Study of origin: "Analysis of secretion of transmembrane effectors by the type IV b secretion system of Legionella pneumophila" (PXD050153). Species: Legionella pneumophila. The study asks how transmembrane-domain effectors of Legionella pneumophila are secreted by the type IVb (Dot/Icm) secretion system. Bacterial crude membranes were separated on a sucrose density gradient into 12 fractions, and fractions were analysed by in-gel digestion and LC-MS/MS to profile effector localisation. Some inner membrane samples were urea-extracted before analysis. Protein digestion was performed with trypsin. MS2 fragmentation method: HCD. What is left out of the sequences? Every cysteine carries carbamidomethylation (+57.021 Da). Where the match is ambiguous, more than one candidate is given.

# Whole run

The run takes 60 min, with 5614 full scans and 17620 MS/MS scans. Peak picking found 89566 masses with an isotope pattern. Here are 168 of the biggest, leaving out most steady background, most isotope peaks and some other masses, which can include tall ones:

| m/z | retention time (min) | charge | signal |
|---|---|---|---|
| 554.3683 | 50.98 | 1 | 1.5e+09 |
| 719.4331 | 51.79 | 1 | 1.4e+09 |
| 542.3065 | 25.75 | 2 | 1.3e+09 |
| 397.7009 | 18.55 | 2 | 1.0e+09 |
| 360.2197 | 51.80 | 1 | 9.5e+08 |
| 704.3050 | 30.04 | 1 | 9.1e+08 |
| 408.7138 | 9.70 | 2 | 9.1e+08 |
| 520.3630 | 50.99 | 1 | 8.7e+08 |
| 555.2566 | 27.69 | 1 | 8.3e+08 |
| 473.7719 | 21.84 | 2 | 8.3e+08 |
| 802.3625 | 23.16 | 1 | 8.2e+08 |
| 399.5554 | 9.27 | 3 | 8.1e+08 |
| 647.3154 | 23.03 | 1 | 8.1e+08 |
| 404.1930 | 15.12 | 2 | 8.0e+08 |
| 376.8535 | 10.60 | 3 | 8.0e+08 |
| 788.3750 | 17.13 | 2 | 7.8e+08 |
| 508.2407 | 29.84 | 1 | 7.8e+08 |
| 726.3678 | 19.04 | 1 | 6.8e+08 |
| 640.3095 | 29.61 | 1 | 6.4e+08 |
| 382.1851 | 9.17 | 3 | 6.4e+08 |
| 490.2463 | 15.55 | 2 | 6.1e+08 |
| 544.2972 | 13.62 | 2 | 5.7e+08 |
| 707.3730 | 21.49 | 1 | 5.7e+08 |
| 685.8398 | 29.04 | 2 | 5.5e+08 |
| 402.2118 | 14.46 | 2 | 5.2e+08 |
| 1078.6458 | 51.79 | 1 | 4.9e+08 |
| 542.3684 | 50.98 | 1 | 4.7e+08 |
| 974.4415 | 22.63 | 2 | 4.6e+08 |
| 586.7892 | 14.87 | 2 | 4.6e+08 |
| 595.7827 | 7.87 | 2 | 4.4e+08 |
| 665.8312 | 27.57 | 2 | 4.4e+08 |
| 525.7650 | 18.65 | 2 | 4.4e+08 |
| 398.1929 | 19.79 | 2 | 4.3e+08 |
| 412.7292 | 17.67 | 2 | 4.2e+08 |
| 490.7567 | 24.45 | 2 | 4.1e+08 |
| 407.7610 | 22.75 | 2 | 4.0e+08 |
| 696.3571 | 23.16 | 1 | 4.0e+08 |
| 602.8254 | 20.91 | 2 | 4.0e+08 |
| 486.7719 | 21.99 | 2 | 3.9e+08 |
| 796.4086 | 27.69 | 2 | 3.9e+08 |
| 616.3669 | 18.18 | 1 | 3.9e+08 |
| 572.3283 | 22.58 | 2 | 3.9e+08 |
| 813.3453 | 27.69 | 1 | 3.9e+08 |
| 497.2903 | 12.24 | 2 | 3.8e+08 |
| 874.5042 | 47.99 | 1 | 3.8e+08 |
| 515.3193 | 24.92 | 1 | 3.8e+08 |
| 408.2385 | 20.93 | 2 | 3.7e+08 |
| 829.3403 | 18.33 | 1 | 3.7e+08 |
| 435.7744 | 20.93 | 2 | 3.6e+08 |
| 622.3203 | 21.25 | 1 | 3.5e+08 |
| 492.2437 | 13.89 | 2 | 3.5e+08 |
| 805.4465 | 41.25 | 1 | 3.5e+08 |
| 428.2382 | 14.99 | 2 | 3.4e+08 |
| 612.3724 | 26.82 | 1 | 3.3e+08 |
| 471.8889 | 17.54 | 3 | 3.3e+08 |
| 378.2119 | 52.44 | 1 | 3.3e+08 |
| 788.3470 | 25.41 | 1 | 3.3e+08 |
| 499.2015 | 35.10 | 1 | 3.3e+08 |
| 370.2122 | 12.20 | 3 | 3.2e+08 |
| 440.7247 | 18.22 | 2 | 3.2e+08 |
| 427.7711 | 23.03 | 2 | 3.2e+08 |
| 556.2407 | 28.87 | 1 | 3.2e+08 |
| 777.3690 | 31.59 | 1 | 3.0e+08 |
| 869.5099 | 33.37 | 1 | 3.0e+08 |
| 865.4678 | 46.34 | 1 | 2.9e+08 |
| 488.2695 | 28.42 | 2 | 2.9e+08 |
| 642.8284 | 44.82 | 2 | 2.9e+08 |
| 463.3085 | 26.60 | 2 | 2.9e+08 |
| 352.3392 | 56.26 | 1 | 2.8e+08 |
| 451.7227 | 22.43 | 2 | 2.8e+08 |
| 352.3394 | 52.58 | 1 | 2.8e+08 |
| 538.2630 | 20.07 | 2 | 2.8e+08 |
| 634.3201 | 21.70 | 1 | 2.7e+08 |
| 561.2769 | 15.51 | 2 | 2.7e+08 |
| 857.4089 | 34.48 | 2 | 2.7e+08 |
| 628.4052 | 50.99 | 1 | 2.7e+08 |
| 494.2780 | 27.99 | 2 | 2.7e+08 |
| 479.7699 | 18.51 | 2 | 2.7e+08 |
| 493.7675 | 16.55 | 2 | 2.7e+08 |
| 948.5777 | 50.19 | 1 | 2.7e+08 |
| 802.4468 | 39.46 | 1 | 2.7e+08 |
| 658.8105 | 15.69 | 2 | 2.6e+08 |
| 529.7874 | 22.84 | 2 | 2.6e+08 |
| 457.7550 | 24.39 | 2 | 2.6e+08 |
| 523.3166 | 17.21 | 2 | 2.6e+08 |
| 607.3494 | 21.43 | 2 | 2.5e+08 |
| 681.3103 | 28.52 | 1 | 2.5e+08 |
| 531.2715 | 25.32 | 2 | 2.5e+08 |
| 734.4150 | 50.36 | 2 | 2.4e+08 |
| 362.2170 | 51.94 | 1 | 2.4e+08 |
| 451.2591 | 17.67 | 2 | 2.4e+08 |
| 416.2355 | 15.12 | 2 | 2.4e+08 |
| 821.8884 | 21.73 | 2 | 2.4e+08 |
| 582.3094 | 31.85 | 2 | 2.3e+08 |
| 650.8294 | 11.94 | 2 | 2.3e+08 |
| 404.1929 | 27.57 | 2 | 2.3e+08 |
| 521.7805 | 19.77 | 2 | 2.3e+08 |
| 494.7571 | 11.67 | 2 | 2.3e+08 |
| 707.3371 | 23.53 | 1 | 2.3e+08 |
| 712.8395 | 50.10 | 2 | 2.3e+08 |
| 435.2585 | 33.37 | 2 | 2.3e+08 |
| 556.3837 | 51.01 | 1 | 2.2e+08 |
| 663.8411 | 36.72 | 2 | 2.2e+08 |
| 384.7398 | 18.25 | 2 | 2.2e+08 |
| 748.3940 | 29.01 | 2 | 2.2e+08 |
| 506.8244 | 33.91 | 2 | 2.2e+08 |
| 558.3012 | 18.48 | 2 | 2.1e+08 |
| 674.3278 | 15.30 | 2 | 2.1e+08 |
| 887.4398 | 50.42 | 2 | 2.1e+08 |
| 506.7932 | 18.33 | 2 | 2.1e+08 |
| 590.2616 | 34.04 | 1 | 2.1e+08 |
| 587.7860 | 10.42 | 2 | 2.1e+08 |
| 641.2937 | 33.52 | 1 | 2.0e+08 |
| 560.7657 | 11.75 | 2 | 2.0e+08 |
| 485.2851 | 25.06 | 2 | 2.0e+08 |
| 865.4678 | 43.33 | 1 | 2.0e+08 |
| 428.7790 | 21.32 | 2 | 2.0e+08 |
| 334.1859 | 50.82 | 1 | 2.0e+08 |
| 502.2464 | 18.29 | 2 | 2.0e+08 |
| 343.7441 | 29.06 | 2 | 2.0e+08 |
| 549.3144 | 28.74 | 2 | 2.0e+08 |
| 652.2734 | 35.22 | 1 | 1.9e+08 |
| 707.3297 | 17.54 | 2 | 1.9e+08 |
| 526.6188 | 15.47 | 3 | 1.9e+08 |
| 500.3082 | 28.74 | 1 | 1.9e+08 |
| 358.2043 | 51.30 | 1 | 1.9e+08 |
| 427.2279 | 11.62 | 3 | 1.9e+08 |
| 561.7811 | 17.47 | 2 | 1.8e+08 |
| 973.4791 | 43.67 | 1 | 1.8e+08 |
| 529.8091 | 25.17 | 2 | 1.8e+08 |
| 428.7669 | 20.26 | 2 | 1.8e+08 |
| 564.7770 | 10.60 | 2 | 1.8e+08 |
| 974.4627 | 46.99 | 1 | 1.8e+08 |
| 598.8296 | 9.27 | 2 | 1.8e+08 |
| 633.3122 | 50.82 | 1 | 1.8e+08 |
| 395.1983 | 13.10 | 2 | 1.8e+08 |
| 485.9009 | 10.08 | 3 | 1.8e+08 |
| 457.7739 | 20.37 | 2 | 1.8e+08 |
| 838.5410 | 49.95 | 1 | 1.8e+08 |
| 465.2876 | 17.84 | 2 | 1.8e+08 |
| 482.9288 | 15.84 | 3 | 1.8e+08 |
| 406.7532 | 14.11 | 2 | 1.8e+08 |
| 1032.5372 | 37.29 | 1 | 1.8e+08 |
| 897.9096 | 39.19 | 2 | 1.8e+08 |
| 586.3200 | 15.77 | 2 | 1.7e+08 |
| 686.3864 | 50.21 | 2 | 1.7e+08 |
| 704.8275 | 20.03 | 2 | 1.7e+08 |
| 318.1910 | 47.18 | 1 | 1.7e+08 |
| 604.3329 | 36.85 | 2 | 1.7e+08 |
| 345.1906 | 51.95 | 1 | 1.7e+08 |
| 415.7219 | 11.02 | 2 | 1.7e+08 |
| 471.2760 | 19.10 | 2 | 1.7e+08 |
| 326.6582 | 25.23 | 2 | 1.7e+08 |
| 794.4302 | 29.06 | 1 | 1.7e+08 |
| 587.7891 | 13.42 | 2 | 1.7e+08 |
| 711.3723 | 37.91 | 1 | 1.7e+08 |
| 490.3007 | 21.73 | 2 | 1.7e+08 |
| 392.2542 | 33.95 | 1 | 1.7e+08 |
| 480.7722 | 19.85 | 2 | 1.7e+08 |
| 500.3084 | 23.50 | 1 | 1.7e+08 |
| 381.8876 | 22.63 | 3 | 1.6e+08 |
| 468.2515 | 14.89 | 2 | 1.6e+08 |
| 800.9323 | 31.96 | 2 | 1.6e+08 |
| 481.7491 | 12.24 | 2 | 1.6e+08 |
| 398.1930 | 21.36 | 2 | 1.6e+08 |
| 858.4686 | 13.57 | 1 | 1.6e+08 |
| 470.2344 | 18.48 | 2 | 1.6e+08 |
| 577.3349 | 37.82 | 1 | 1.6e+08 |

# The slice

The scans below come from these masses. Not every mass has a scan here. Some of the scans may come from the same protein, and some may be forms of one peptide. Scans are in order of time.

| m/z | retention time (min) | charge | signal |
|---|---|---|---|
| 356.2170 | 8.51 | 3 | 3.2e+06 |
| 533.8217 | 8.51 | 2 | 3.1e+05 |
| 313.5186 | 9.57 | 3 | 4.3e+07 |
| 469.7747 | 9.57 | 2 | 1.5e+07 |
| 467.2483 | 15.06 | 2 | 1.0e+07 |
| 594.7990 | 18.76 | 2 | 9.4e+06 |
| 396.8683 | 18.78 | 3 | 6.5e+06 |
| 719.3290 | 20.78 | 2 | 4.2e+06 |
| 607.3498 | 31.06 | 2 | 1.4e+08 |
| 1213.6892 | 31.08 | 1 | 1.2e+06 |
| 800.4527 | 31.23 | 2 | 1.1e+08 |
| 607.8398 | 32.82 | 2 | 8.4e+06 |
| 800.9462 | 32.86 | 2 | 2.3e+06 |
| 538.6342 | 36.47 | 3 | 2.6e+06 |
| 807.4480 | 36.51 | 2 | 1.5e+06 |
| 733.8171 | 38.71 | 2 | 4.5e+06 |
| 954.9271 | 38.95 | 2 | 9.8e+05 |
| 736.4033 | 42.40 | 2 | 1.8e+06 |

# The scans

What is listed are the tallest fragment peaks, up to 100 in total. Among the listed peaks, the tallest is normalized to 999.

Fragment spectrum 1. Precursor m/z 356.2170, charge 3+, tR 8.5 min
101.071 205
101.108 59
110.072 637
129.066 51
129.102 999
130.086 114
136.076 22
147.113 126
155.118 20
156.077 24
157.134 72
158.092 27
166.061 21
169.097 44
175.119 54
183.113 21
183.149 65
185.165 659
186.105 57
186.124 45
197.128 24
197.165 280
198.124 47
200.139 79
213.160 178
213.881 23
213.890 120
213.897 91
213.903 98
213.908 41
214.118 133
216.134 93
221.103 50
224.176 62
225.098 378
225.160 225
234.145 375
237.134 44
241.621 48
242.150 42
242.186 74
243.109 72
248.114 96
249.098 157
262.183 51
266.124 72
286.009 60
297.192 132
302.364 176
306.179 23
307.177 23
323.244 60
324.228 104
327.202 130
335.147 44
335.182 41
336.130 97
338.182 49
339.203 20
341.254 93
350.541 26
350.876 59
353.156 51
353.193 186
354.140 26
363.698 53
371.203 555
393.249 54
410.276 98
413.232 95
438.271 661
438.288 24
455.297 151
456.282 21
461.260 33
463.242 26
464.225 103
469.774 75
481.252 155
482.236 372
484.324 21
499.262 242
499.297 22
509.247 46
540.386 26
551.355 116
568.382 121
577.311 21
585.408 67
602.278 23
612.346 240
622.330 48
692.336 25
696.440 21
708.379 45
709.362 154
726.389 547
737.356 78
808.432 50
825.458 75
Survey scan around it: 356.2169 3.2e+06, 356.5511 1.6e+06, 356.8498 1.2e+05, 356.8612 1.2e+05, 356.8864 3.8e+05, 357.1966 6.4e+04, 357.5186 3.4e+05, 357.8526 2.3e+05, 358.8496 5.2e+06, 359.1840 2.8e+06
Suggested sequence: KLVNIQHSK
Estimated confidence: 99%
Protein: Large ribosomal subunit protein uL6 (rplF, Q5ZYM8)
Assignments: [(101.07, "immonium Q"), (101.11, "a1"), (110.07, "immonium H"), (129.10, "y1-H2O"), (130.09, "y1-NH3"), (147.11, "y1"), (185.17, "int(LV-CO)"), (186.11, "y3^2"), (186.12, "int(VN-CO)"), (213.16, "int(LV)"), (214.12, "int(VN)"), (216.13, "y2-H2O"), (224.18, "b2-H2O"), (225.10, "int(HS)"), (225.16, "b2-NH3"), (234.15, "y2"), (241.62, "y4-NH3^2"), (242.15, "int(IQ)"), (242.19, "b2"), (266.12, "int(QH)"), (323.24, "b3-H2O"), (324.23, "b3-NH3"), (327.20, "int(LVN)"), (335.15, "int(QHS-H2O)"), (341.25, "b3"), (350.54, "precursor-NH3^3"), (353.16, "int(QHS)"), (353.19, "y3-H2O"), (363.70, "y6^2"), (371.20, "y3"), (413.23, "y7^2"), (438.27, "b4-NH3"), (455.30, "b4"), (461.26, "y8-NH3^2"), (469.77, "y8^2"), (481.25, "y4-H2O"), (482.24, "y4-NH3"), (499.26, "y4"), (540.39, "a5"), (551.36, "b5-NH3"), (568.38, "b5"), (612.35, "y5"), (696.44, "b6"), (708.38, "y6-H2O"), (709.36, "y6-NH3"), (726.39, "y6"), (808.43, "y7-NH3"), (825.46, "y7")]

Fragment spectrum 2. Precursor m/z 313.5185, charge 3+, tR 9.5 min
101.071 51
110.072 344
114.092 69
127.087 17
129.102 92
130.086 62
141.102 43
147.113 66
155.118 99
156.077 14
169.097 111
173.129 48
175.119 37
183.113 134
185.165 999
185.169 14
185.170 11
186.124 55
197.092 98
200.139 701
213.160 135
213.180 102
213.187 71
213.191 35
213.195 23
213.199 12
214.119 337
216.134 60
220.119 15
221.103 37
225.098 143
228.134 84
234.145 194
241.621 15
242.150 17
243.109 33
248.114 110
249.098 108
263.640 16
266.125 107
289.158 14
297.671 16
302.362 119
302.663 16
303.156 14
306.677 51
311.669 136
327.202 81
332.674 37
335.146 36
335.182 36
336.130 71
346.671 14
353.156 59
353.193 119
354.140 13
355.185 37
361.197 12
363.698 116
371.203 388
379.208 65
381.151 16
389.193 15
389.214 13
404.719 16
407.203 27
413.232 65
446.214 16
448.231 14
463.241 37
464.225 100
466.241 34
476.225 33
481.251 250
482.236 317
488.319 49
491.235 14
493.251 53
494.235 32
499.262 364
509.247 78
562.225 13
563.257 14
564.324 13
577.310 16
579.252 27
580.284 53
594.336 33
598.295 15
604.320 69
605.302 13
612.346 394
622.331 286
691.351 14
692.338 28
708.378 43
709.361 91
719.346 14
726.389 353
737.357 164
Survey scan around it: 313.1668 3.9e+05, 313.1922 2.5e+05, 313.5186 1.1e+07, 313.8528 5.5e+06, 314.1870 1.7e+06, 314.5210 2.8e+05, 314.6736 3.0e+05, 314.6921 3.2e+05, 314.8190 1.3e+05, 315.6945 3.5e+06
Against scan 1, this peptide measures about 128.10 Da lighter. The peaks in common include scan 1's y1, y2, y3, y4, y5, y6, y6^2 and y7^2. Shifted by that mass: that scan's b3 to 213.16 (b2 here), b4 to 327.20 (b3 here).
Suggested sequence: LVNIQHSK
Estimated confidence: 99%
Protein: Large ribosomal subunit protein uL6 (rplF, Q5ZYM8)
Assignments: [(101.07, "immonium Q"), (110.07, "immonium H"), (129.10, "y1-H2O"), (130.09, "y1-NH3"), (147.11, "y1"), (185.17, "a2"), (186.12, "int(VN-CO)"), (200.14, "int(NI-CO)"), (213.16, "b2"), (214.12, "int(VN)"), (216.13, "y2-H2O"), (225.10, "int(HS)"), (228.13, "int(NI)"), (234.15, "y2"), (241.62, "y4-NH3^2"), (242.15, "int(IQ)"), (266.13, "int(QH)"), (297.67, "y5-H2O^2"), (306.68, "y5^2"), (327.20, "b3"), (335.15, "int(QHS-H2O)"), (353.16, "int(QHS)"), (353.19, "y3-H2O"), (355.19, "y6-NH3^2"), (363.70, "y6^2"), (371.20, "y3"), (379.21, "int(IQH)"), (404.72, "y7-NH3^2"), (413.23, "y7^2"), (466.24, "int(IQHS)"), (481.25, "y4-H2O"), (482.24, "y4-NH3"), (493.25, "int(NIQH)"), (499.26, "y4"), (594.34, "y5-H2O"), (612.35, "y5"), (708.38, "y6-H2O"), (709.36, "y6-NH3"), (726.39, "y6")]

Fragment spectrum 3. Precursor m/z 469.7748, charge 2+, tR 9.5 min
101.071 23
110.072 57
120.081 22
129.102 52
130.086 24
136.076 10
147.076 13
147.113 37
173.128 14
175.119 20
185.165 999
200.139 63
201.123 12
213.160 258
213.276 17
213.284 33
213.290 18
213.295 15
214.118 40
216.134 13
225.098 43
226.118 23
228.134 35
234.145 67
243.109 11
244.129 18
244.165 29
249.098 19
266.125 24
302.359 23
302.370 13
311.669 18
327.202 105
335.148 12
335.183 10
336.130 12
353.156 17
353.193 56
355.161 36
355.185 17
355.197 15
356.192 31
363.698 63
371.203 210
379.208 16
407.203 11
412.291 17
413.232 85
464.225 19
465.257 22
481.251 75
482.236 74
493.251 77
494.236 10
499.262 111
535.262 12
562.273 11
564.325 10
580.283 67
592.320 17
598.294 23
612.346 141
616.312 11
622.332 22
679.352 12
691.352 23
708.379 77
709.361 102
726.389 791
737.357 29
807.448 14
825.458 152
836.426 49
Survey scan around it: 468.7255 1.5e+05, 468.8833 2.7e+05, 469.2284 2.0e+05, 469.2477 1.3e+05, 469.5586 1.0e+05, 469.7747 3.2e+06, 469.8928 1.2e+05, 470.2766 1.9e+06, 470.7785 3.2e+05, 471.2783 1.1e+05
Same neutral mass as scan 2, in a different charge state and at about the same time. Recurring here: that scan's y1, y2, y3, y4, y5, y6, y6^2 and y7^2.
Suggested sequence: LVNIQHSK
Estimated confidence: 99%
Protein: Large ribosomal subunit protein uL6 (rplF, Q5ZYM8)
Assignments: [(101.07, "immonium Q"), (110.07, "immonium H"), (129.10, "y1-H2O"), (130.09, "y1-NH3"), (147.11, "y1"), (185.17, "a2"), (200.14, "int(NI-CO)"), (213.16, "b2"), (214.12, "int(VN)"), (216.13, "y2-H2O"), (225.10, "int(HS)"), (228.13, "int(NI)"), (234.15, "y2"), (266.13, "int(QH)"), (327.20, "b3"), (335.15, "int(QHS-H2O)"), (353.16, "int(QHS)"), (353.19, "y3-H2O"), (355.19, "y6-NH3^2"), (356.19, "int(NIQ)"), (363.70, "y6^2"), (371.20, "y3"), (379.21, "int(IQH)"), (413.23, "y7^2"), (481.25, "y4-H2O"), (482.24, "y4-NH3"), (493.25, "int(NIQH)"), (499.26, "y4"), (612.35, "y5"), (708.38, "y6-H2O"), (709.36, "y6-NH3"), (726.39, "y6"), (807.45, "y7-H2O"), (825.46, "y7")]

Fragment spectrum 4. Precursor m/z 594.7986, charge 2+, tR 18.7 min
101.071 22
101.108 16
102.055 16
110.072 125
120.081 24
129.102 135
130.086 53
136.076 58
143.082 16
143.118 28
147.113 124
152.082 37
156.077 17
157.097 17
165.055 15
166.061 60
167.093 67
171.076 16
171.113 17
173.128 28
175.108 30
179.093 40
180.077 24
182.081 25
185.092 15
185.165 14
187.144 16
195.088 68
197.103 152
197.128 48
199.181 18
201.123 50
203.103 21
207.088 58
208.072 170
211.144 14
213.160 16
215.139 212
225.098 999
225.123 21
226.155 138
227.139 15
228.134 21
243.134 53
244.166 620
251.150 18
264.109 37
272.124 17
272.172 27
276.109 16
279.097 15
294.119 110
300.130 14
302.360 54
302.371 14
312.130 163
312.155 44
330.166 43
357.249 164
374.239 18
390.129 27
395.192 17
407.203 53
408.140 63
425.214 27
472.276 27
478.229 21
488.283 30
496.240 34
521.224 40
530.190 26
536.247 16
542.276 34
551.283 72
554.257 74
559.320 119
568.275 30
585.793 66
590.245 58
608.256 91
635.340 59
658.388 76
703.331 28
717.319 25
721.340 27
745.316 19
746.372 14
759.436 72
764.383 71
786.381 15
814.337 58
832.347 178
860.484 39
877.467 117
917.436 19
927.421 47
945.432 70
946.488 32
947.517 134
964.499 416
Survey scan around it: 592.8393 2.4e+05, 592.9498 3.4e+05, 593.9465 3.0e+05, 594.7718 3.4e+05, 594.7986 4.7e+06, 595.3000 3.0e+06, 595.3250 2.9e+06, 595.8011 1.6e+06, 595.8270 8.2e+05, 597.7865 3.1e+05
Suggested sequence: SHSIEYDLPK
Estimated confidence: 99%
Protein: Large ribosomal subunit protein uL6 (rplF, Q5ZYM8)
Assignments: [(101.11, "immonium K"), (102.06, "immonium E"), (110.07, "immonium H"), (129.10, "y1-H2O"), (130.09, "y1-NH3"), (136.08, "immonium Y"), (147.11, "y1"), (173.13, "int(SI-CO)"), (197.10, "a2"), (201.12, "int(SI)"), (207.09, "b2-H2O"), (211.14, "int(LP)"), (215.14, "int(IE-CO)"), (225.10, "b2"), (225.12, "int(IE-H2O)"), (226.16, "y2-H2O"), (227.14, "y2-NH3"), (243.13, "int(IE)"), (244.17, "y2"), (279.10, "int(YD)"), (294.12, "b3-H2O"), (312.13, "b3"), (312.16, "int(SIE-H2O)"), (330.17, "int(SIE)"), (357.25, "y3"), (390.13, "int(EYD-H2O)"), (407.20, "b4-H2O"), (408.14, "int(EYD)"), (425.21, "b4"), (472.28, "y4"), (521.22, "int(IEYD)"), (536.25, "b5-H2O"), (542.28, "y9-H2O^2"), (551.28, "y9^2"), (554.26, "b5"), (585.79, "precursor-H2O^2"), (635.34, "y5"), (717.32, "b6"), (746.37, "y6-H2O"), (764.38, "y6"), (814.34, "b7-H2O"), (832.35, "b7"), (877.47, "y7"), (917.44, "a8"), (927.42, "b8-H2O"), (945.43, "b8"), (946.49, "y8-H2O"), (964.50, "y8")]

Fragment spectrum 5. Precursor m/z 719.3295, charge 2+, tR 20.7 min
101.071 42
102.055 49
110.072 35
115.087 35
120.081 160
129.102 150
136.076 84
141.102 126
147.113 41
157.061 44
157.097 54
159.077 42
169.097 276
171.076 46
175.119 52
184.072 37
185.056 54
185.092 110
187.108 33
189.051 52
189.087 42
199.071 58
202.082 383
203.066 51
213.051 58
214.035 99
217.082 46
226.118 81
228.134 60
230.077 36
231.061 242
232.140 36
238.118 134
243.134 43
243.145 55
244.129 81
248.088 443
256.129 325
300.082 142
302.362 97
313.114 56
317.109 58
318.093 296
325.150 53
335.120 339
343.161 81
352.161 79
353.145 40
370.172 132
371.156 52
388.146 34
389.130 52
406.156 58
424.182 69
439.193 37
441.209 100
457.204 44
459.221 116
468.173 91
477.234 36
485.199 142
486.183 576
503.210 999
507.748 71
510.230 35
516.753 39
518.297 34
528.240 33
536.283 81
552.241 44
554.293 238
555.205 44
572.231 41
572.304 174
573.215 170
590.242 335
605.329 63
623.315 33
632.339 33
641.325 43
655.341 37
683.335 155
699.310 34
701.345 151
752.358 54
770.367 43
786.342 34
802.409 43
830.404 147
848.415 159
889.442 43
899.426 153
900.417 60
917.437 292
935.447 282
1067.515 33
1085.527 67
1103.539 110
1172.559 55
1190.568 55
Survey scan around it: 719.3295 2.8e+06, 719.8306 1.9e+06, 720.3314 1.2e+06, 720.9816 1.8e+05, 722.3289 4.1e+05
Suggested sequence: ESNKLEFSPASND
Estimated confidence: 50%
Other contenders: ESNKIEFSPASND (prob. 50%)
Protein: Large ribosomal subunit protein uL6 (rplF, Q5ZYM8)
Assignments (first sequence): [(102.06, "a1"), (120.08, "immonium F"), (141.10, "int(PA-CO)"), (157.10, "int(SP-CO)"), (159.08, "int(AS)"), (169.10, "int(PA)"), (184.07, "int(SN-H2O)"), (185.09, "int(SP)"), (189.09, "a2"), (199.07, "b2-H2O"), (202.08, "int(SN)"), (217.08, "b2"), (230.08, "y2-H2O"), (231.06, "y2-NH3"), (238.12, "int(SPA-H2O)"), (243.13, "int(LE)"), (243.15, "int(NK)"), (248.09, "y2"), (256.13, "int(SPA)"), (313.11, "b3-H2O"), (317.11, "y3-H2O"), (318.09, "y3-NH3"), (335.12, "y3"), (343.16, "int(SPAS)"), (370.17, "int(PASN)"), (388.15, "y4-H2O"), (389.13, "y4-NH3"), (406.16, "y4"), (441.21, "b4-H2O"), (459.22, "b4"), (477.23, "int(LEFS)"), (485.20, "y5-H2O"), (486.18, "y5-NH3"), (503.21, "y5"), (507.75, "b9-H2O^2"), (516.75, "b9^2"), (518.30, "int(KLEF)"), (554.29, "b5-H2O"), (572.23, "y6-H2O"), (572.30, "b5"), (573.22, "y6-NH3"), (590.24, "y6"), (683.34, "b6-H2O"), (701.35, "b6"), (830.40, "b7-H2O"), (848.42, "b7"), (917.44, "b8-H2O"), (935.45, "b8"), (1085.53, "b10-H2O"), (1103.54, "b10"), (1172.56, "b11-H2O"), (1190.57, "b11")]

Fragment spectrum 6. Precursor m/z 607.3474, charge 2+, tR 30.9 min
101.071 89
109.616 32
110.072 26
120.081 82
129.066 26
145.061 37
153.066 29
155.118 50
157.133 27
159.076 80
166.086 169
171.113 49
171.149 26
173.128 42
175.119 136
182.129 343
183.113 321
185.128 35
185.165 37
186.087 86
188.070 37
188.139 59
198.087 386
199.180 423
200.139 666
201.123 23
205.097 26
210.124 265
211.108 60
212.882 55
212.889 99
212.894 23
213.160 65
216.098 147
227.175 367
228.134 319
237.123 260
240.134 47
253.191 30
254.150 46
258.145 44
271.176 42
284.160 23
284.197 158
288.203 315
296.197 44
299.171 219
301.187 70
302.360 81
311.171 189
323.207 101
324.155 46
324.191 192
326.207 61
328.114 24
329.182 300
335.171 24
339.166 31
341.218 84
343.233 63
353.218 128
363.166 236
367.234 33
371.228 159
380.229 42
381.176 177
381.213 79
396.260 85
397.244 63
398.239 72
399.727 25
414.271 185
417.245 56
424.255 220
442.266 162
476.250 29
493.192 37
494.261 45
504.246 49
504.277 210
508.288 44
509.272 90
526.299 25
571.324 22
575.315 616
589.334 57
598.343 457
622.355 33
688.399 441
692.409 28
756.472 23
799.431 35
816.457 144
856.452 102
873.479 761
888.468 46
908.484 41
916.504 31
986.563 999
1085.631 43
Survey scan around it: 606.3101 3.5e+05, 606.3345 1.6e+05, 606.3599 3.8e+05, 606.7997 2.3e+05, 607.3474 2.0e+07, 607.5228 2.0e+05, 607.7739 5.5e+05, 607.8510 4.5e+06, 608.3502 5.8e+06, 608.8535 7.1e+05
Suggested sequence: QVLGQIASEIR
Estimated confidence: 99%
Protein: Large ribosomal subunit protein uL6 (rplF, Q5ZYM8)
Assignments: [(101.07, "a1"), (157.13, "int(IA-CO)"), (159.08, "int(AS)"), (171.11, "int(LG)"), (175.12, "y1"), (185.13, "int(IA)"), (185.17, "int(VL-CO)"), (186.09, "int(GQ)"), (200.14, "a2"), (210.12, "b2-H2O"), (211.11, "b2-NH3"), (213.16, "int(VL)"), (228.13, "b2"), (271.18, "y2-NH3"), (288.20, "y2"), (299.17, "int(LGQ)"), (323.21, "b3-H2O"), (324.19, "b3-NH3"), (341.22, "b3"), (380.23, "b4-H2O"), (381.21, "b4-NH3"), (398.24, "b4"), (399.73, "y7-H2O^2"), (417.25, "y3"), (504.28, "y4"), (508.29, "b5-H2O"), (509.27, "b5-NH3"), (526.30, "b5"), (575.32, "y5"), (598.34, "precursor-H2O^2"), (622.36, "b6-NH3"), (688.40, "y6"), (692.41, "b7-H2O"), (799.43, "y7-NH3"), (816.46, "y7"), (856.45, "y8-NH3"), (873.48, "y8"), (908.48, "b9-H2O"), (986.56, "y9"), (1085.63, "y10")]

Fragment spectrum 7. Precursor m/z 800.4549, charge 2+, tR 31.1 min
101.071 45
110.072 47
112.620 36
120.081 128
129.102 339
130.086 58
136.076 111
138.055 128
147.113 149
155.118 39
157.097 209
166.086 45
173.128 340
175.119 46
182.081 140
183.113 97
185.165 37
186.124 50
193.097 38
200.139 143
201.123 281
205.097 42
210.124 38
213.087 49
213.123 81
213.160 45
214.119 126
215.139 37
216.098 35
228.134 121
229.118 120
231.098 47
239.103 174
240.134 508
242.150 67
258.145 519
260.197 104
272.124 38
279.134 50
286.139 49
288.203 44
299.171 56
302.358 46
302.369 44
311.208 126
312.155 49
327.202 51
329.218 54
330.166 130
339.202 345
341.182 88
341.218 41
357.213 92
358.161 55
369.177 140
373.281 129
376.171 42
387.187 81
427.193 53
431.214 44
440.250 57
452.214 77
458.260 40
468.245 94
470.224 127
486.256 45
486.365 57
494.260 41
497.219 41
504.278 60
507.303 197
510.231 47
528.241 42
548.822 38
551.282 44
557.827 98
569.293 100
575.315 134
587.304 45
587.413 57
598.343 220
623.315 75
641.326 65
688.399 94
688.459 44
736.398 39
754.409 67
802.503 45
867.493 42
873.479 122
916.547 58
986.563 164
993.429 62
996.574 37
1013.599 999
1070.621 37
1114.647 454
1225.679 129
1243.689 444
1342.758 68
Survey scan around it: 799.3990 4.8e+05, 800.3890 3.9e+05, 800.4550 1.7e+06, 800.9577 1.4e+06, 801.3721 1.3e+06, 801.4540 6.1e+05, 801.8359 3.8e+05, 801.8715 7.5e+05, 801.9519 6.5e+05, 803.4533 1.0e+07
Suggested sequence: GVTVETPNNTTILLK
Estimated confidence: 99%
Protein: Large ribosomal subunit protein uL6 (rplF, Q5ZYM8)
Assignments: [(129.10, "a2"), (130.09, "y1-NH3"), (147.11, "y1"), (157.10, "b2"), (173.13, "int(VT-CO)"), (183.11, "int(VT-H2O)"), (201.12, "int(VT)"), (213.09, "int(ET-H2O)"), (215.14, "int(TI)"), (216.10, "int(NT)"), (229.12, "int(VE)"), (231.10, "int(ET)"), (240.13, "b3-H2O"), (258.15, "b3"), (260.20, "y2"), (312.16, "int(TVE-H2O)"), (329.22, "a4"), (330.17, "int(TVE)"), (339.20, "b4-H2O"), (357.21, "b4"), (373.28, "y3"), (427.19, "int(TPNN)"), (431.21, "int(TVET)"), (458.26, "a5"), (468.25, "b5-H2O"), (486.26, "b5"), (486.37, "y4"), (507.30, "y9^2"), (528.24, "int(PNNTT)"), (548.82, "y10-H2O^2"), (557.83, "y10^2"), (569.29, "b6-H2O"), (587.30, "b6"), (587.41, "y5"), (641.33, "int(PNNTTI)"), (688.46, "y6"), (802.50, "y7"), (916.55, "y8"), (996.57, "y9-NH3"), (1013.60, "y9"), (1114.65, "y10"), (1225.68, "y11-H2O"), (1243.69, "y11"), (1342.76, "y12")]

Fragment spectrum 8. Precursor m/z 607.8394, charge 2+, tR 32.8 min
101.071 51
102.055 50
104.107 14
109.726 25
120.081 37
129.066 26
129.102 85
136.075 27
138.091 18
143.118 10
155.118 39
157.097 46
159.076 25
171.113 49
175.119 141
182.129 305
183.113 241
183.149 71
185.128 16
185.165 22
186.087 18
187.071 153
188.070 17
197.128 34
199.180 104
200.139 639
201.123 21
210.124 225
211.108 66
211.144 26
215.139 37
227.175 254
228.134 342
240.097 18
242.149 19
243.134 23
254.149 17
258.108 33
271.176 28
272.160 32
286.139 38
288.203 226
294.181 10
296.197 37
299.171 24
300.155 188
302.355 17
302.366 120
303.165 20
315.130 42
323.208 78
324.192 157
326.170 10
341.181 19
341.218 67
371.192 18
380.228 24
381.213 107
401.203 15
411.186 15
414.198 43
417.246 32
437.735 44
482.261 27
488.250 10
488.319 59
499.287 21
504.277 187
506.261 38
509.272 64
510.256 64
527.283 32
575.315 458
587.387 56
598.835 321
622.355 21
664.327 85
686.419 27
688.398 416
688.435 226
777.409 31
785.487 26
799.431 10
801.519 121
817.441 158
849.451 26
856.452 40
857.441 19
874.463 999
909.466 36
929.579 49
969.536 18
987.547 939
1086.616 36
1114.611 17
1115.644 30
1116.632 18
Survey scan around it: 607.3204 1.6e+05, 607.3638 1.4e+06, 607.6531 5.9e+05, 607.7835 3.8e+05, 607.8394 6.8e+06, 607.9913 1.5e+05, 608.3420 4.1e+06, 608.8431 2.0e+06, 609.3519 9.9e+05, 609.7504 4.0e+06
Against scan 6, the neutral mass is about 0.98 Da heavier. The peaks in common include scan 6's b2, b3, y1, y2, y3, y4, y5 and y6. Moved by the same mass: scan 6's b5 to 527.28, y7 to 817.44, y8 to 874.46, y9 to 987.55, y10 to 1086.62.
Suggested sequence: QVLGQ(deam)IASEIR
Estimated confidence: 99%
Protein: Large ribosomal subunit protein uL6 (rplF, Q5ZYM8)
Assignments: [(101.07, "a1"), (102.06, "immonium E"), (143.12, "int(LG-CO)"), (159.08, "int(AS)"), (171.11, "int(LG)"), (175.12, "y1"), (185.13, "int(IA)"), (187.07, "int(GQ(deam))"), (200.14, "a2"), (210.12, "b2-H2O"), (211.11, "b2-NH3"), (215.14, "int(Q(deam)I-CO)"), (228.13, "b2"), (243.13, "int(Q(deam)I)"), (254.15, "int(IAS-H2O)"), (271.18, "y2-NH3"), (272.16, "int(IAS)"), (288.20, "y2"), (300.16, "int(LGQ(deam))"), (323.21, "b3-H2O"), (324.19, "b3-NH3"), (341.22, "b3"), (371.19, "int(GQ(deam)IA)"), (380.23, "b4-H2O"), (381.21, "b4-NH3"), (401.20, "int(Q(deam)IAS)"), (417.25, "y3"), (437.74, "y8^2"), (499.29, "a5"), (504.28, "y4"), (509.27, "b5-H2O"), (510.26, "b5-NH3"), (527.28, "b5"), (575.32, "y5"), (598.84, "precursor-H2O^2"), (622.36, "b6-H2O"), (688.40, "y6"), (799.43, "y7-H2O"), (817.44, "y7"), (856.45, "y8-H2O"), (857.44, "y8-NH3"), (874.46, "y8"), (909.47, "b9-H2O"), (969.54, "y9-H2O"), (987.55, "y9"), (1086.62, "y10")]

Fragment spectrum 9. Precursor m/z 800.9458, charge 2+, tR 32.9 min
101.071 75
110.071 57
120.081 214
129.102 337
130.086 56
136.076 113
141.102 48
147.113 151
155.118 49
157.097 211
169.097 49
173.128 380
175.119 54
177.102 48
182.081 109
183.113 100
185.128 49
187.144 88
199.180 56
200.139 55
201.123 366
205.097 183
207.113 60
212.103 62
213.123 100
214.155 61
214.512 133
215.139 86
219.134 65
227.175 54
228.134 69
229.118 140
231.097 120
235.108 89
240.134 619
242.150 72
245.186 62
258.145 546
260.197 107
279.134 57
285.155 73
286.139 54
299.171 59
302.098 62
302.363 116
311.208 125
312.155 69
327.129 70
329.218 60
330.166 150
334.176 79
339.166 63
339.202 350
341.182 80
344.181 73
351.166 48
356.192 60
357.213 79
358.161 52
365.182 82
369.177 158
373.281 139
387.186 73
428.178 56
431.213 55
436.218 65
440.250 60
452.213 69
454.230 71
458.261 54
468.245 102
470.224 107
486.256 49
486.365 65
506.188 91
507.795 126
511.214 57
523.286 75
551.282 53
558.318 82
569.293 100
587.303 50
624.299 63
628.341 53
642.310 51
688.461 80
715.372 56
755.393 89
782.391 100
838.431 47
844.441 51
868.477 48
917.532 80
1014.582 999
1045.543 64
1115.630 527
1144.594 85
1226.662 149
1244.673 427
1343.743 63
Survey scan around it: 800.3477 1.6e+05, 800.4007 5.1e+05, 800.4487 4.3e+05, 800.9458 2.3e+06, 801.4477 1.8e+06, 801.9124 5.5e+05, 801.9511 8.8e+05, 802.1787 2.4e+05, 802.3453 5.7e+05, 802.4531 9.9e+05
Against scan 7, this peptide measures about 0.98 Da heavier. Shared peaks include that scan's b4, b5, b6, y1, y2, y3, y4 and y6. Moved by the same mass, divided by the ion's charge: that scan's y8 to 917.53, y9 to 1014.58, y9^2 to 507.80, y10 to 1115.63, y10^2 to 558.32.
Suggested sequence: GVTVETPNN(deam)TTILLK
Estimated confidence: 55%
Other contenders: GVTVETPN(deam)NTTILLK (prob. 45%)
Protein: Large ribosomal subunit protein uL6 (rplF, Q5ZYM8)
Assignments (first sequence): [(129.10, "a2"), (130.09, "y1-NH3"), (147.11, "y1"), (157.10, "b2"), (173.13, "int(VT-CO)"), (183.11, "int(VT-H2O)"), (187.14, "int(TI-CO)"), (199.18, "int(IL-CO)"), (201.12, "int(VT)"), (212.10, "int(PN)"), (215.14, "int(TI)"), (227.18, "int(IL)"), (229.12, "int(VE)"), (231.10, "int(ET)"), (240.13, "b3-H2O"), (258.15, "b3"), (260.20, "y2"), (312.16, "int(TVE-H2O)"), (327.13, "int(PNN(deam))"), (329.22, "a4"), (330.17, "int(TVE)"), (339.20, "b4-H2O"), (357.21, "b4"), (373.28, "y3"), (428.18, "int(TPNN(deam))"), (431.21, "int(TVET)"), (458.26, "a5"), (468.25, "b5-H2O"), (486.26, "b5"), (486.37, "y4"), (507.80, "y9^2"), (558.32, "y10^2"), (569.29, "b6-H2O"), (587.30, "b6"), (642.31, "int(PNN(deam)TTI)"), (688.46, "y6"), (917.53, "y8"), (1014.58, "y9"), (1115.63, "y10"), (1226.66, "y11-H2O"), (1244.67, "y11"), (1343.74, "y12")]

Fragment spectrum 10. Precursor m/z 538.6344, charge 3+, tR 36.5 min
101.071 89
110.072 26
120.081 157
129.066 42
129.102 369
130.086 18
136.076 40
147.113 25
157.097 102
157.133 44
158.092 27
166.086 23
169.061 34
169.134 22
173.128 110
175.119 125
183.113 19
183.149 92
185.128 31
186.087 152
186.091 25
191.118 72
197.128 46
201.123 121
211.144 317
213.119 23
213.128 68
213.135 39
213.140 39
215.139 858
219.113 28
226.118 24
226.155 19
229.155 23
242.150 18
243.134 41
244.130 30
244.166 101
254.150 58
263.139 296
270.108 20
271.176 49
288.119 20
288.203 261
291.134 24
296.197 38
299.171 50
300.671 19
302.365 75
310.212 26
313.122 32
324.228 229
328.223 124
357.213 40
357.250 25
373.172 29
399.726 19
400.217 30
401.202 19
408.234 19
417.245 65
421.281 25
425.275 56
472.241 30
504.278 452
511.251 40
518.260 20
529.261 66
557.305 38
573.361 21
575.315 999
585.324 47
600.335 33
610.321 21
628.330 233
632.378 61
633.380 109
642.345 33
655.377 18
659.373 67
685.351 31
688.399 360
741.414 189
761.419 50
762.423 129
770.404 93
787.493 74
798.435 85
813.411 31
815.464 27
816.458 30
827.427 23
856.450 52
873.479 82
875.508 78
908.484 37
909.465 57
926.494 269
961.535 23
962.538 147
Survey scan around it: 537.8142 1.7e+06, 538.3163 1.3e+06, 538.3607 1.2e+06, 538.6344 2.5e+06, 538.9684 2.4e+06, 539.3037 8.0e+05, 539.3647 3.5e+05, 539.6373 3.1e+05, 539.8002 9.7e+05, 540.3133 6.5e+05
Compared with scan 8, the neutral mass is about 399.22 Da heavier. Shared peaks include scan 8's y1, y2, y3, y4, y5 and y6. Shifted by that mass: that scan's b5 to 926.49 (b9 here).
Suggested sequence: GVDKQ(deam)VLGQIASEIR
Estimated confidence: 95%
Protein: Large ribosomal subunit protein uL6 (rplF, Q5ZYM8)
Assignments: [(101.07, "immonium Q"), (129.10, "a2"), (157.10, "b2"), (157.13, "int(IA-CO)"), (158.09, "y1-NH3"), (175.12, "y1"), (185.13, "int(IA)"), (186.09, "int(GQ)"), (215.14, "int(EI-CO)"), (242.15, "int(QI)"), (243.13, "int(EI)"), (244.13, "a3"), (270.11, "int(ASE-H2O)"), (271.18, "y2-NH3"), (288.12, "int(ASE)"), (288.20, "y2"), (299.17, "int(LGQ)"), (357.21, "int(KQ(deam)V)"), (373.17, "int(DKQ(deam))"), (399.73, "b8^2"), (400.22, "b4"), (401.20, "int(IASE)"), (417.25, "y3"), (472.24, "int(VDKQ(deam))"), (504.28, "y4"), (511.25, "b5-H2O"), (529.26, "b5"), (557.31, "y5-H2O"), (575.32, "y5"), (600.34, "a6"), (610.32, "b6-H2O"), (628.33, "b6"), (688.40, "y6"), (741.41, "b7"), (798.44, "b8"), (816.46, "y7"), (856.45, "y8-NH3"), (873.48, "y8"), (908.48, "b9-H2O"), (909.47, "b9-NH3"), (926.49, "b9")]

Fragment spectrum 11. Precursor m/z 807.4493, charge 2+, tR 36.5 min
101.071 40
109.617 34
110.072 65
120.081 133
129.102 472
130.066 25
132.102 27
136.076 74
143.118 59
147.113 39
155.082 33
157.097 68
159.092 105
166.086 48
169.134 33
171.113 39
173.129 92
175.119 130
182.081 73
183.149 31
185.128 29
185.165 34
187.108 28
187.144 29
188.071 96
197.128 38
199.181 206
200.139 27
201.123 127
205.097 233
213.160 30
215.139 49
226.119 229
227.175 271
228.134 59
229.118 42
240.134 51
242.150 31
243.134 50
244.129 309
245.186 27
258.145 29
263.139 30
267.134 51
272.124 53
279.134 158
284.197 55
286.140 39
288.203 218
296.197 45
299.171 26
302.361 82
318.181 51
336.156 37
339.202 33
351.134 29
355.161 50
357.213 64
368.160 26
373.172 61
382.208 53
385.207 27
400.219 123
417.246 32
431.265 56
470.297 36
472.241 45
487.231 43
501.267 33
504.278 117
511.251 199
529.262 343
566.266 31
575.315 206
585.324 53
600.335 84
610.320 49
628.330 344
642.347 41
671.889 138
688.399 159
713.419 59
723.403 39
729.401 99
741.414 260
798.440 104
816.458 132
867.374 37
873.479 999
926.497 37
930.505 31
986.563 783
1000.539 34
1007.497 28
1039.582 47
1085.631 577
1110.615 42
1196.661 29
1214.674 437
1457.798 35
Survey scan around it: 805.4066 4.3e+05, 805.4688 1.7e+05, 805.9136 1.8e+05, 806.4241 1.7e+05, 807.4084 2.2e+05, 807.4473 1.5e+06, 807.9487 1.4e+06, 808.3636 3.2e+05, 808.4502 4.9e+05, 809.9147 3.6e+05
Same neutral mass as scan 10, in a different charge state and at about the same time. Shared peaks include that scan's y1, y2, y3, y4, y5, y6, y7 and y8.
Suggested sequence: GVDKQ(deam)VLGQIASEIR
Estimated confidence: 99%
Protein: Large ribosomal subunit protein uL6 (rplF, Q5ZYM8)
Assignments: [(101.07, "immonium Q"), (129.10, "a2"), (143.12, "int(LG-CO)"), (157.10, "b2"), (171.11, "int(LG)"), (175.12, "y1"), (185.13, "int(IA)"), (185.17, "int(VL-CO)"), (201.12, "int(Q(deam)V-CO)"), (213.16, "int(VL)"), (215.14, "int(EI-CO)"), (229.12, "int(Q(deam)V)"), (242.15, "int(QI)"), (243.13, "int(EI)"), (244.13, "a3"), (258.15, "int(KQ(deam))"), (272.12, "b3"), (288.20, "y2"), (299.17, "int(LGQ)"), (357.21, "int(KQ(deam)V)"), (373.17, "int(DKQ(deam))"), (382.21, "b4-H2O"), (400.22, "b4"), (417.25, "y3"), (470.30, "int(KQ(deam)VL)"), (472.24, "int(VDKQ(deam))"), (501.27, "a5"), (504.28, "y4"), (511.25, "b5-H2O"), (529.26, "b5"), (575.32, "y5"), (600.34, "a6"), (610.32, "b6-H2O"), (628.33, "b6"), (671.89, "y12^2"), (688.40, "y6"), (713.42, "a7"), (723.40, "b7-H2O"), (729.40, "y13^2"), (741.41, "b7"), (798.44, "b8"), (816.46, "y7"), (873.48, "y8"), (926.50, "b9"), (986.56, "y9"), (1039.58, "b10"), (1085.63, "y10"), (1110.62, "b11"), (1196.66, "y11-H2O"), (1214.67, "y11"), (1457.80, "y13")]

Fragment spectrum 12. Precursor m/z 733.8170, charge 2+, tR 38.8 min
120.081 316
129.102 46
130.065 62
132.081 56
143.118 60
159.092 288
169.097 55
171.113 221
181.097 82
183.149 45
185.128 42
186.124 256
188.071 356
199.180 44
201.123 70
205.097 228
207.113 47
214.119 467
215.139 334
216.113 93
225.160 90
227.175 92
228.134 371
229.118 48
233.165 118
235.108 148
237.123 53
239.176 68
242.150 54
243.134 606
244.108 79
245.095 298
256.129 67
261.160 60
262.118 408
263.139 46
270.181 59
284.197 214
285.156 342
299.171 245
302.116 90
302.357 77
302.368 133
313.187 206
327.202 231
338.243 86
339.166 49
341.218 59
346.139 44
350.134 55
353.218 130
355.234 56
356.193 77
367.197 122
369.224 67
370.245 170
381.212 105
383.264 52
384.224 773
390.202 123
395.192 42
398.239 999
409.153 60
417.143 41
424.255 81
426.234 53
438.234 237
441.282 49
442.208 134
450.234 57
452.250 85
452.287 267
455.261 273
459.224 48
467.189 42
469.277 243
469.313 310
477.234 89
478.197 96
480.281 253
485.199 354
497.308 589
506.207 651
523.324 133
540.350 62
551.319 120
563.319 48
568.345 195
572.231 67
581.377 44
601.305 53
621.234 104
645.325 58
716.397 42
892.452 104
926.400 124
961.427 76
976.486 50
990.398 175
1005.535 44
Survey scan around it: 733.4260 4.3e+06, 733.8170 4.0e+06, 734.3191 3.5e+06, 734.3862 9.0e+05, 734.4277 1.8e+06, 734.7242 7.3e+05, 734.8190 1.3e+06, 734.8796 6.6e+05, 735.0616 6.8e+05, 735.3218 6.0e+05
Suggested sequence: LEFSPASNDPM(ox)GW
Estimated confidence: 50%
Other contenders: IEFSPASNDPM(ox)GW (prob. 50%)
Protein: Large ribosomal subunit protein uL6 (rplF, Q5ZYM8)
Assignments (first sequence): [(120.08, "immonium F"), (159.09, "immonium W"), (205.10, "y1"), (215.14, "a2"), (243.13, "b2"), (244.11, "y2-H2O"), (256.13, "int(SPA)"), (262.12, "y2"), (302.12, "int(PM(ox)G)"), (390.20, "b3"), (409.15, "y3"), (417.14, "int(DPM(ox)G)"), (442.21, "y4-CH4SO"), (459.22, "b4-H2O"), (477.23, "b4"), (485.20, "int(PASND)"), (506.21, "y4"), (621.23, "y5"), (645.33, "b6"), (926.40, "y9-CH4SO"), (961.43, "b9"), (990.40, "y9")]

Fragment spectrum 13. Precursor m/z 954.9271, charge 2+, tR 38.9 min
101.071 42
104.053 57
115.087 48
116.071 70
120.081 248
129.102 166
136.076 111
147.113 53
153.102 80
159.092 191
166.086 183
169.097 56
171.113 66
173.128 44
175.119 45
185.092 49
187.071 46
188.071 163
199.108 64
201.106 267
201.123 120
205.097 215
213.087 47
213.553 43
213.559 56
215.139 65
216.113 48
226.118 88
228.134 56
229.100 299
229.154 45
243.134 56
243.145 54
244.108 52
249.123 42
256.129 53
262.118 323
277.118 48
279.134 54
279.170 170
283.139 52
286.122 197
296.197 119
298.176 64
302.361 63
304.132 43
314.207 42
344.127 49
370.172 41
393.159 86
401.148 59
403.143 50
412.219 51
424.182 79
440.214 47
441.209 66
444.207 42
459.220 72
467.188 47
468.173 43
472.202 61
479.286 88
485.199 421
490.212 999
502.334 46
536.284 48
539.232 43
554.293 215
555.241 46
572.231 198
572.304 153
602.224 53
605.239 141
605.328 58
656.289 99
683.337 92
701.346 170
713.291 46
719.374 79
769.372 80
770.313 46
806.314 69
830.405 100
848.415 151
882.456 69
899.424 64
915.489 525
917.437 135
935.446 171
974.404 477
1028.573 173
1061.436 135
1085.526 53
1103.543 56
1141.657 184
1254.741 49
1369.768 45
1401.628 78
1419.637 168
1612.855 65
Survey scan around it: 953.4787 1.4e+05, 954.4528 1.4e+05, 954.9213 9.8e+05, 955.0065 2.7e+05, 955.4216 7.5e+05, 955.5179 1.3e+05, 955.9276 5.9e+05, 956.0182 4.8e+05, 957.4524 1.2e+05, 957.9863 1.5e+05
Suggested sequence: ESNKLEFSPASNDPMGW
Estimated confidence: 50%
Other contenders: ESNKIEFSPASNDPMGW (prob. 50%)
Protein: Large ribosomal subunit protein uL6 (rplF, Q5ZYM8)
Assignments (first sequence): [(104.05, "immonium M"), (120.08, "immonium F"), (159.09, "immonium W"), (169.10, "int(PA)"), (185.09, "int(SP)"), (201.11, "int(PM-CO)"), (205.10, "y1"), (213.09, "int(DP)"), (215.14, "int(LE-CO)"), (229.10, "int(PM)"), (243.13, "int(LE)"), (243.15, "int(NK)"), (244.11, "y2-H2O"), (249.12, "int(EF-CO)"), (256.13, "int(SPA)"), (262.12, "y2"), (277.12, "int(EF)"), (286.12, "int(PMG)"), (344.13, "int(DPM)"), (370.17, "int(PASN)"), (393.16, "y3"), (401.15, "int(DPMG)"), (441.21, "b4-H2O"), (459.22, "b4"), (472.20, "y4-H2O"), (485.20, "int(PASND)"), (490.21, "y4"), (554.29, "b5-H2O"), (572.30, "b5"), (605.24, "y5"), (683.34, "b6-H2O"), (701.35, "b6"), (806.31, "y7"), (830.41, "b7-H2O"), (848.42, "b7"), (917.44, "b8-H2O"), (935.45, "b8"), (974.40, "y9"), (1061.44, "y10"), (1085.53, "b10-H2O"), (1103.54, "b10"), (1401.63, "b13-H2O"), (1419.64, "b13")]

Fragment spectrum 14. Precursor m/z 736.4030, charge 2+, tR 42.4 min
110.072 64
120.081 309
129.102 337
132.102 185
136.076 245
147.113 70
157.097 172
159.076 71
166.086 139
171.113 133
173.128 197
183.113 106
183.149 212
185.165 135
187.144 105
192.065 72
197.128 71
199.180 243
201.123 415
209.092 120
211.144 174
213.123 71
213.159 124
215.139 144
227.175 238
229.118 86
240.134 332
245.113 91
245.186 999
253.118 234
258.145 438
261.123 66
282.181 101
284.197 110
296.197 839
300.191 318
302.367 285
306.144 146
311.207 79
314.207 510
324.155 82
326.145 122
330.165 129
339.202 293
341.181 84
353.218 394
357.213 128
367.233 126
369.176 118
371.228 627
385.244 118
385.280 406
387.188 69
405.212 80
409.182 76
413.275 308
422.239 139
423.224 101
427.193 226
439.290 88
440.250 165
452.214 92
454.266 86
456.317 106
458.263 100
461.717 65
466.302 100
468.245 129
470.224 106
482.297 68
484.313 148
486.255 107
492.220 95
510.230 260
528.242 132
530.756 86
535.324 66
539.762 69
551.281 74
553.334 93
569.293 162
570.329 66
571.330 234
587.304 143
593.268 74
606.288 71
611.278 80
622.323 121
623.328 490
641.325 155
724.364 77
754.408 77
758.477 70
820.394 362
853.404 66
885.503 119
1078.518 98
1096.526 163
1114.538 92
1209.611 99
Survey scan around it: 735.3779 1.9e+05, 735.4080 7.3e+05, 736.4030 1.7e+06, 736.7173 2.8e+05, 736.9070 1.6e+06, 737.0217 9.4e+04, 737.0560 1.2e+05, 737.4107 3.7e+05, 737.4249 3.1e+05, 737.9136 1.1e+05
Compared with scan 7, this peptide measures about 128.10 Da lighter. Shared peaks include scan 7's b2, b3, b4, b5 and b6. Moved by the same mass: that scan's y9 to 885.50 (y8 here).
Suggested sequence: GVTVETPNNTTILL
Estimated confidence: 99%
Protein: Large ribosomal subunit protein uL6 (rplF, Q5ZYM8)
Assignments: [(129.10, "a2"), (132.10, "y1"), (157.10, "b2"), (227.18, "y2-H2O"), (240.13, "b3-H2O"), (245.19, "y2"), (258.15, "b3"), (282.18, "int(VTV-H2O)"), (300.19, "int(VTV)"), (326.15, "int(PNN)"), (330.17, "int(TVE)"), (339.20, "b4-H2O"), (357.21, "b4"), (427.19, "int(TPNN)"), (458.26, "a5"), (468.25, "b5-H2O"), (486.26, "b5"), (528.24, "int(PNNTT)"), (569.29, "b6-H2O"), (587.30, "b6"), (641.33, "int(PNNTTI)"), (885.50, "y8"), (1096.53, "b11-H2O"), (1114.54, "b11"), (1209.61, "b12-H2O")]

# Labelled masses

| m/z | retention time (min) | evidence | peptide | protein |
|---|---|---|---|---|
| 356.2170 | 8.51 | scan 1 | KLVNIQHSK | rplF |
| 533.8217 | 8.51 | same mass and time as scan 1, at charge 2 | KLVNIQHSK | rplF |
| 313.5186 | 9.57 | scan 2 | LVNIQHSK | rplF |
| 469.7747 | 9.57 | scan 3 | LVNIQHSK | rplF |
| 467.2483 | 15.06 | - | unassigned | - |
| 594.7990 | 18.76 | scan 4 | SHSIEYDLPK | rplF |
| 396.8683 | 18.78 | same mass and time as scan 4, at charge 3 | SHSIEYDLPK | rplF |
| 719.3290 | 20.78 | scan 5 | ESNKLEFSPASND (I or L uncertain) | rplF |
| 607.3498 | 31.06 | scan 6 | QVLGQIASEIR | rplF |
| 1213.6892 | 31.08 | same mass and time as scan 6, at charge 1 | QVLGQIASEIR | rplF |
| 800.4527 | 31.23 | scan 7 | GVTVETPNNTTILLK | rplF |
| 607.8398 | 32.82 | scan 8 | QVLGQ(deam)IASEIR | rplF |
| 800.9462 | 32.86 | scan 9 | GVTVETPNN(deam)TTILLK (site uncertain) | rplF |
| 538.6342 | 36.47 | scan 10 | GVDKQ(deam)VLGQIASEIR | rplF |
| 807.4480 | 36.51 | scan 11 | GVDKQ(deam)VLGQIASEIR | rplF |
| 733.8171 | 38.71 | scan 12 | LEFSPASNDPM(ox)GW (I or L uncertain) | rplF |
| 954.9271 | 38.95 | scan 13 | ESNKLEFSPASNDPMGW (I or L uncertain) | rplF |
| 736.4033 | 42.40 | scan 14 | GVTVETPNNTTILL | rplF |

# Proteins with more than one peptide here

- Scans 1, 2, 3, 4, 5, 6, 7, 8, 9, 10, 11, 12, 13 and 14: 10 peptides of Large ribosomal subunit protein uL6 (rplF, Q5ZYM8). These scans cover residues 39-64 and 112-151 of its 179 residues.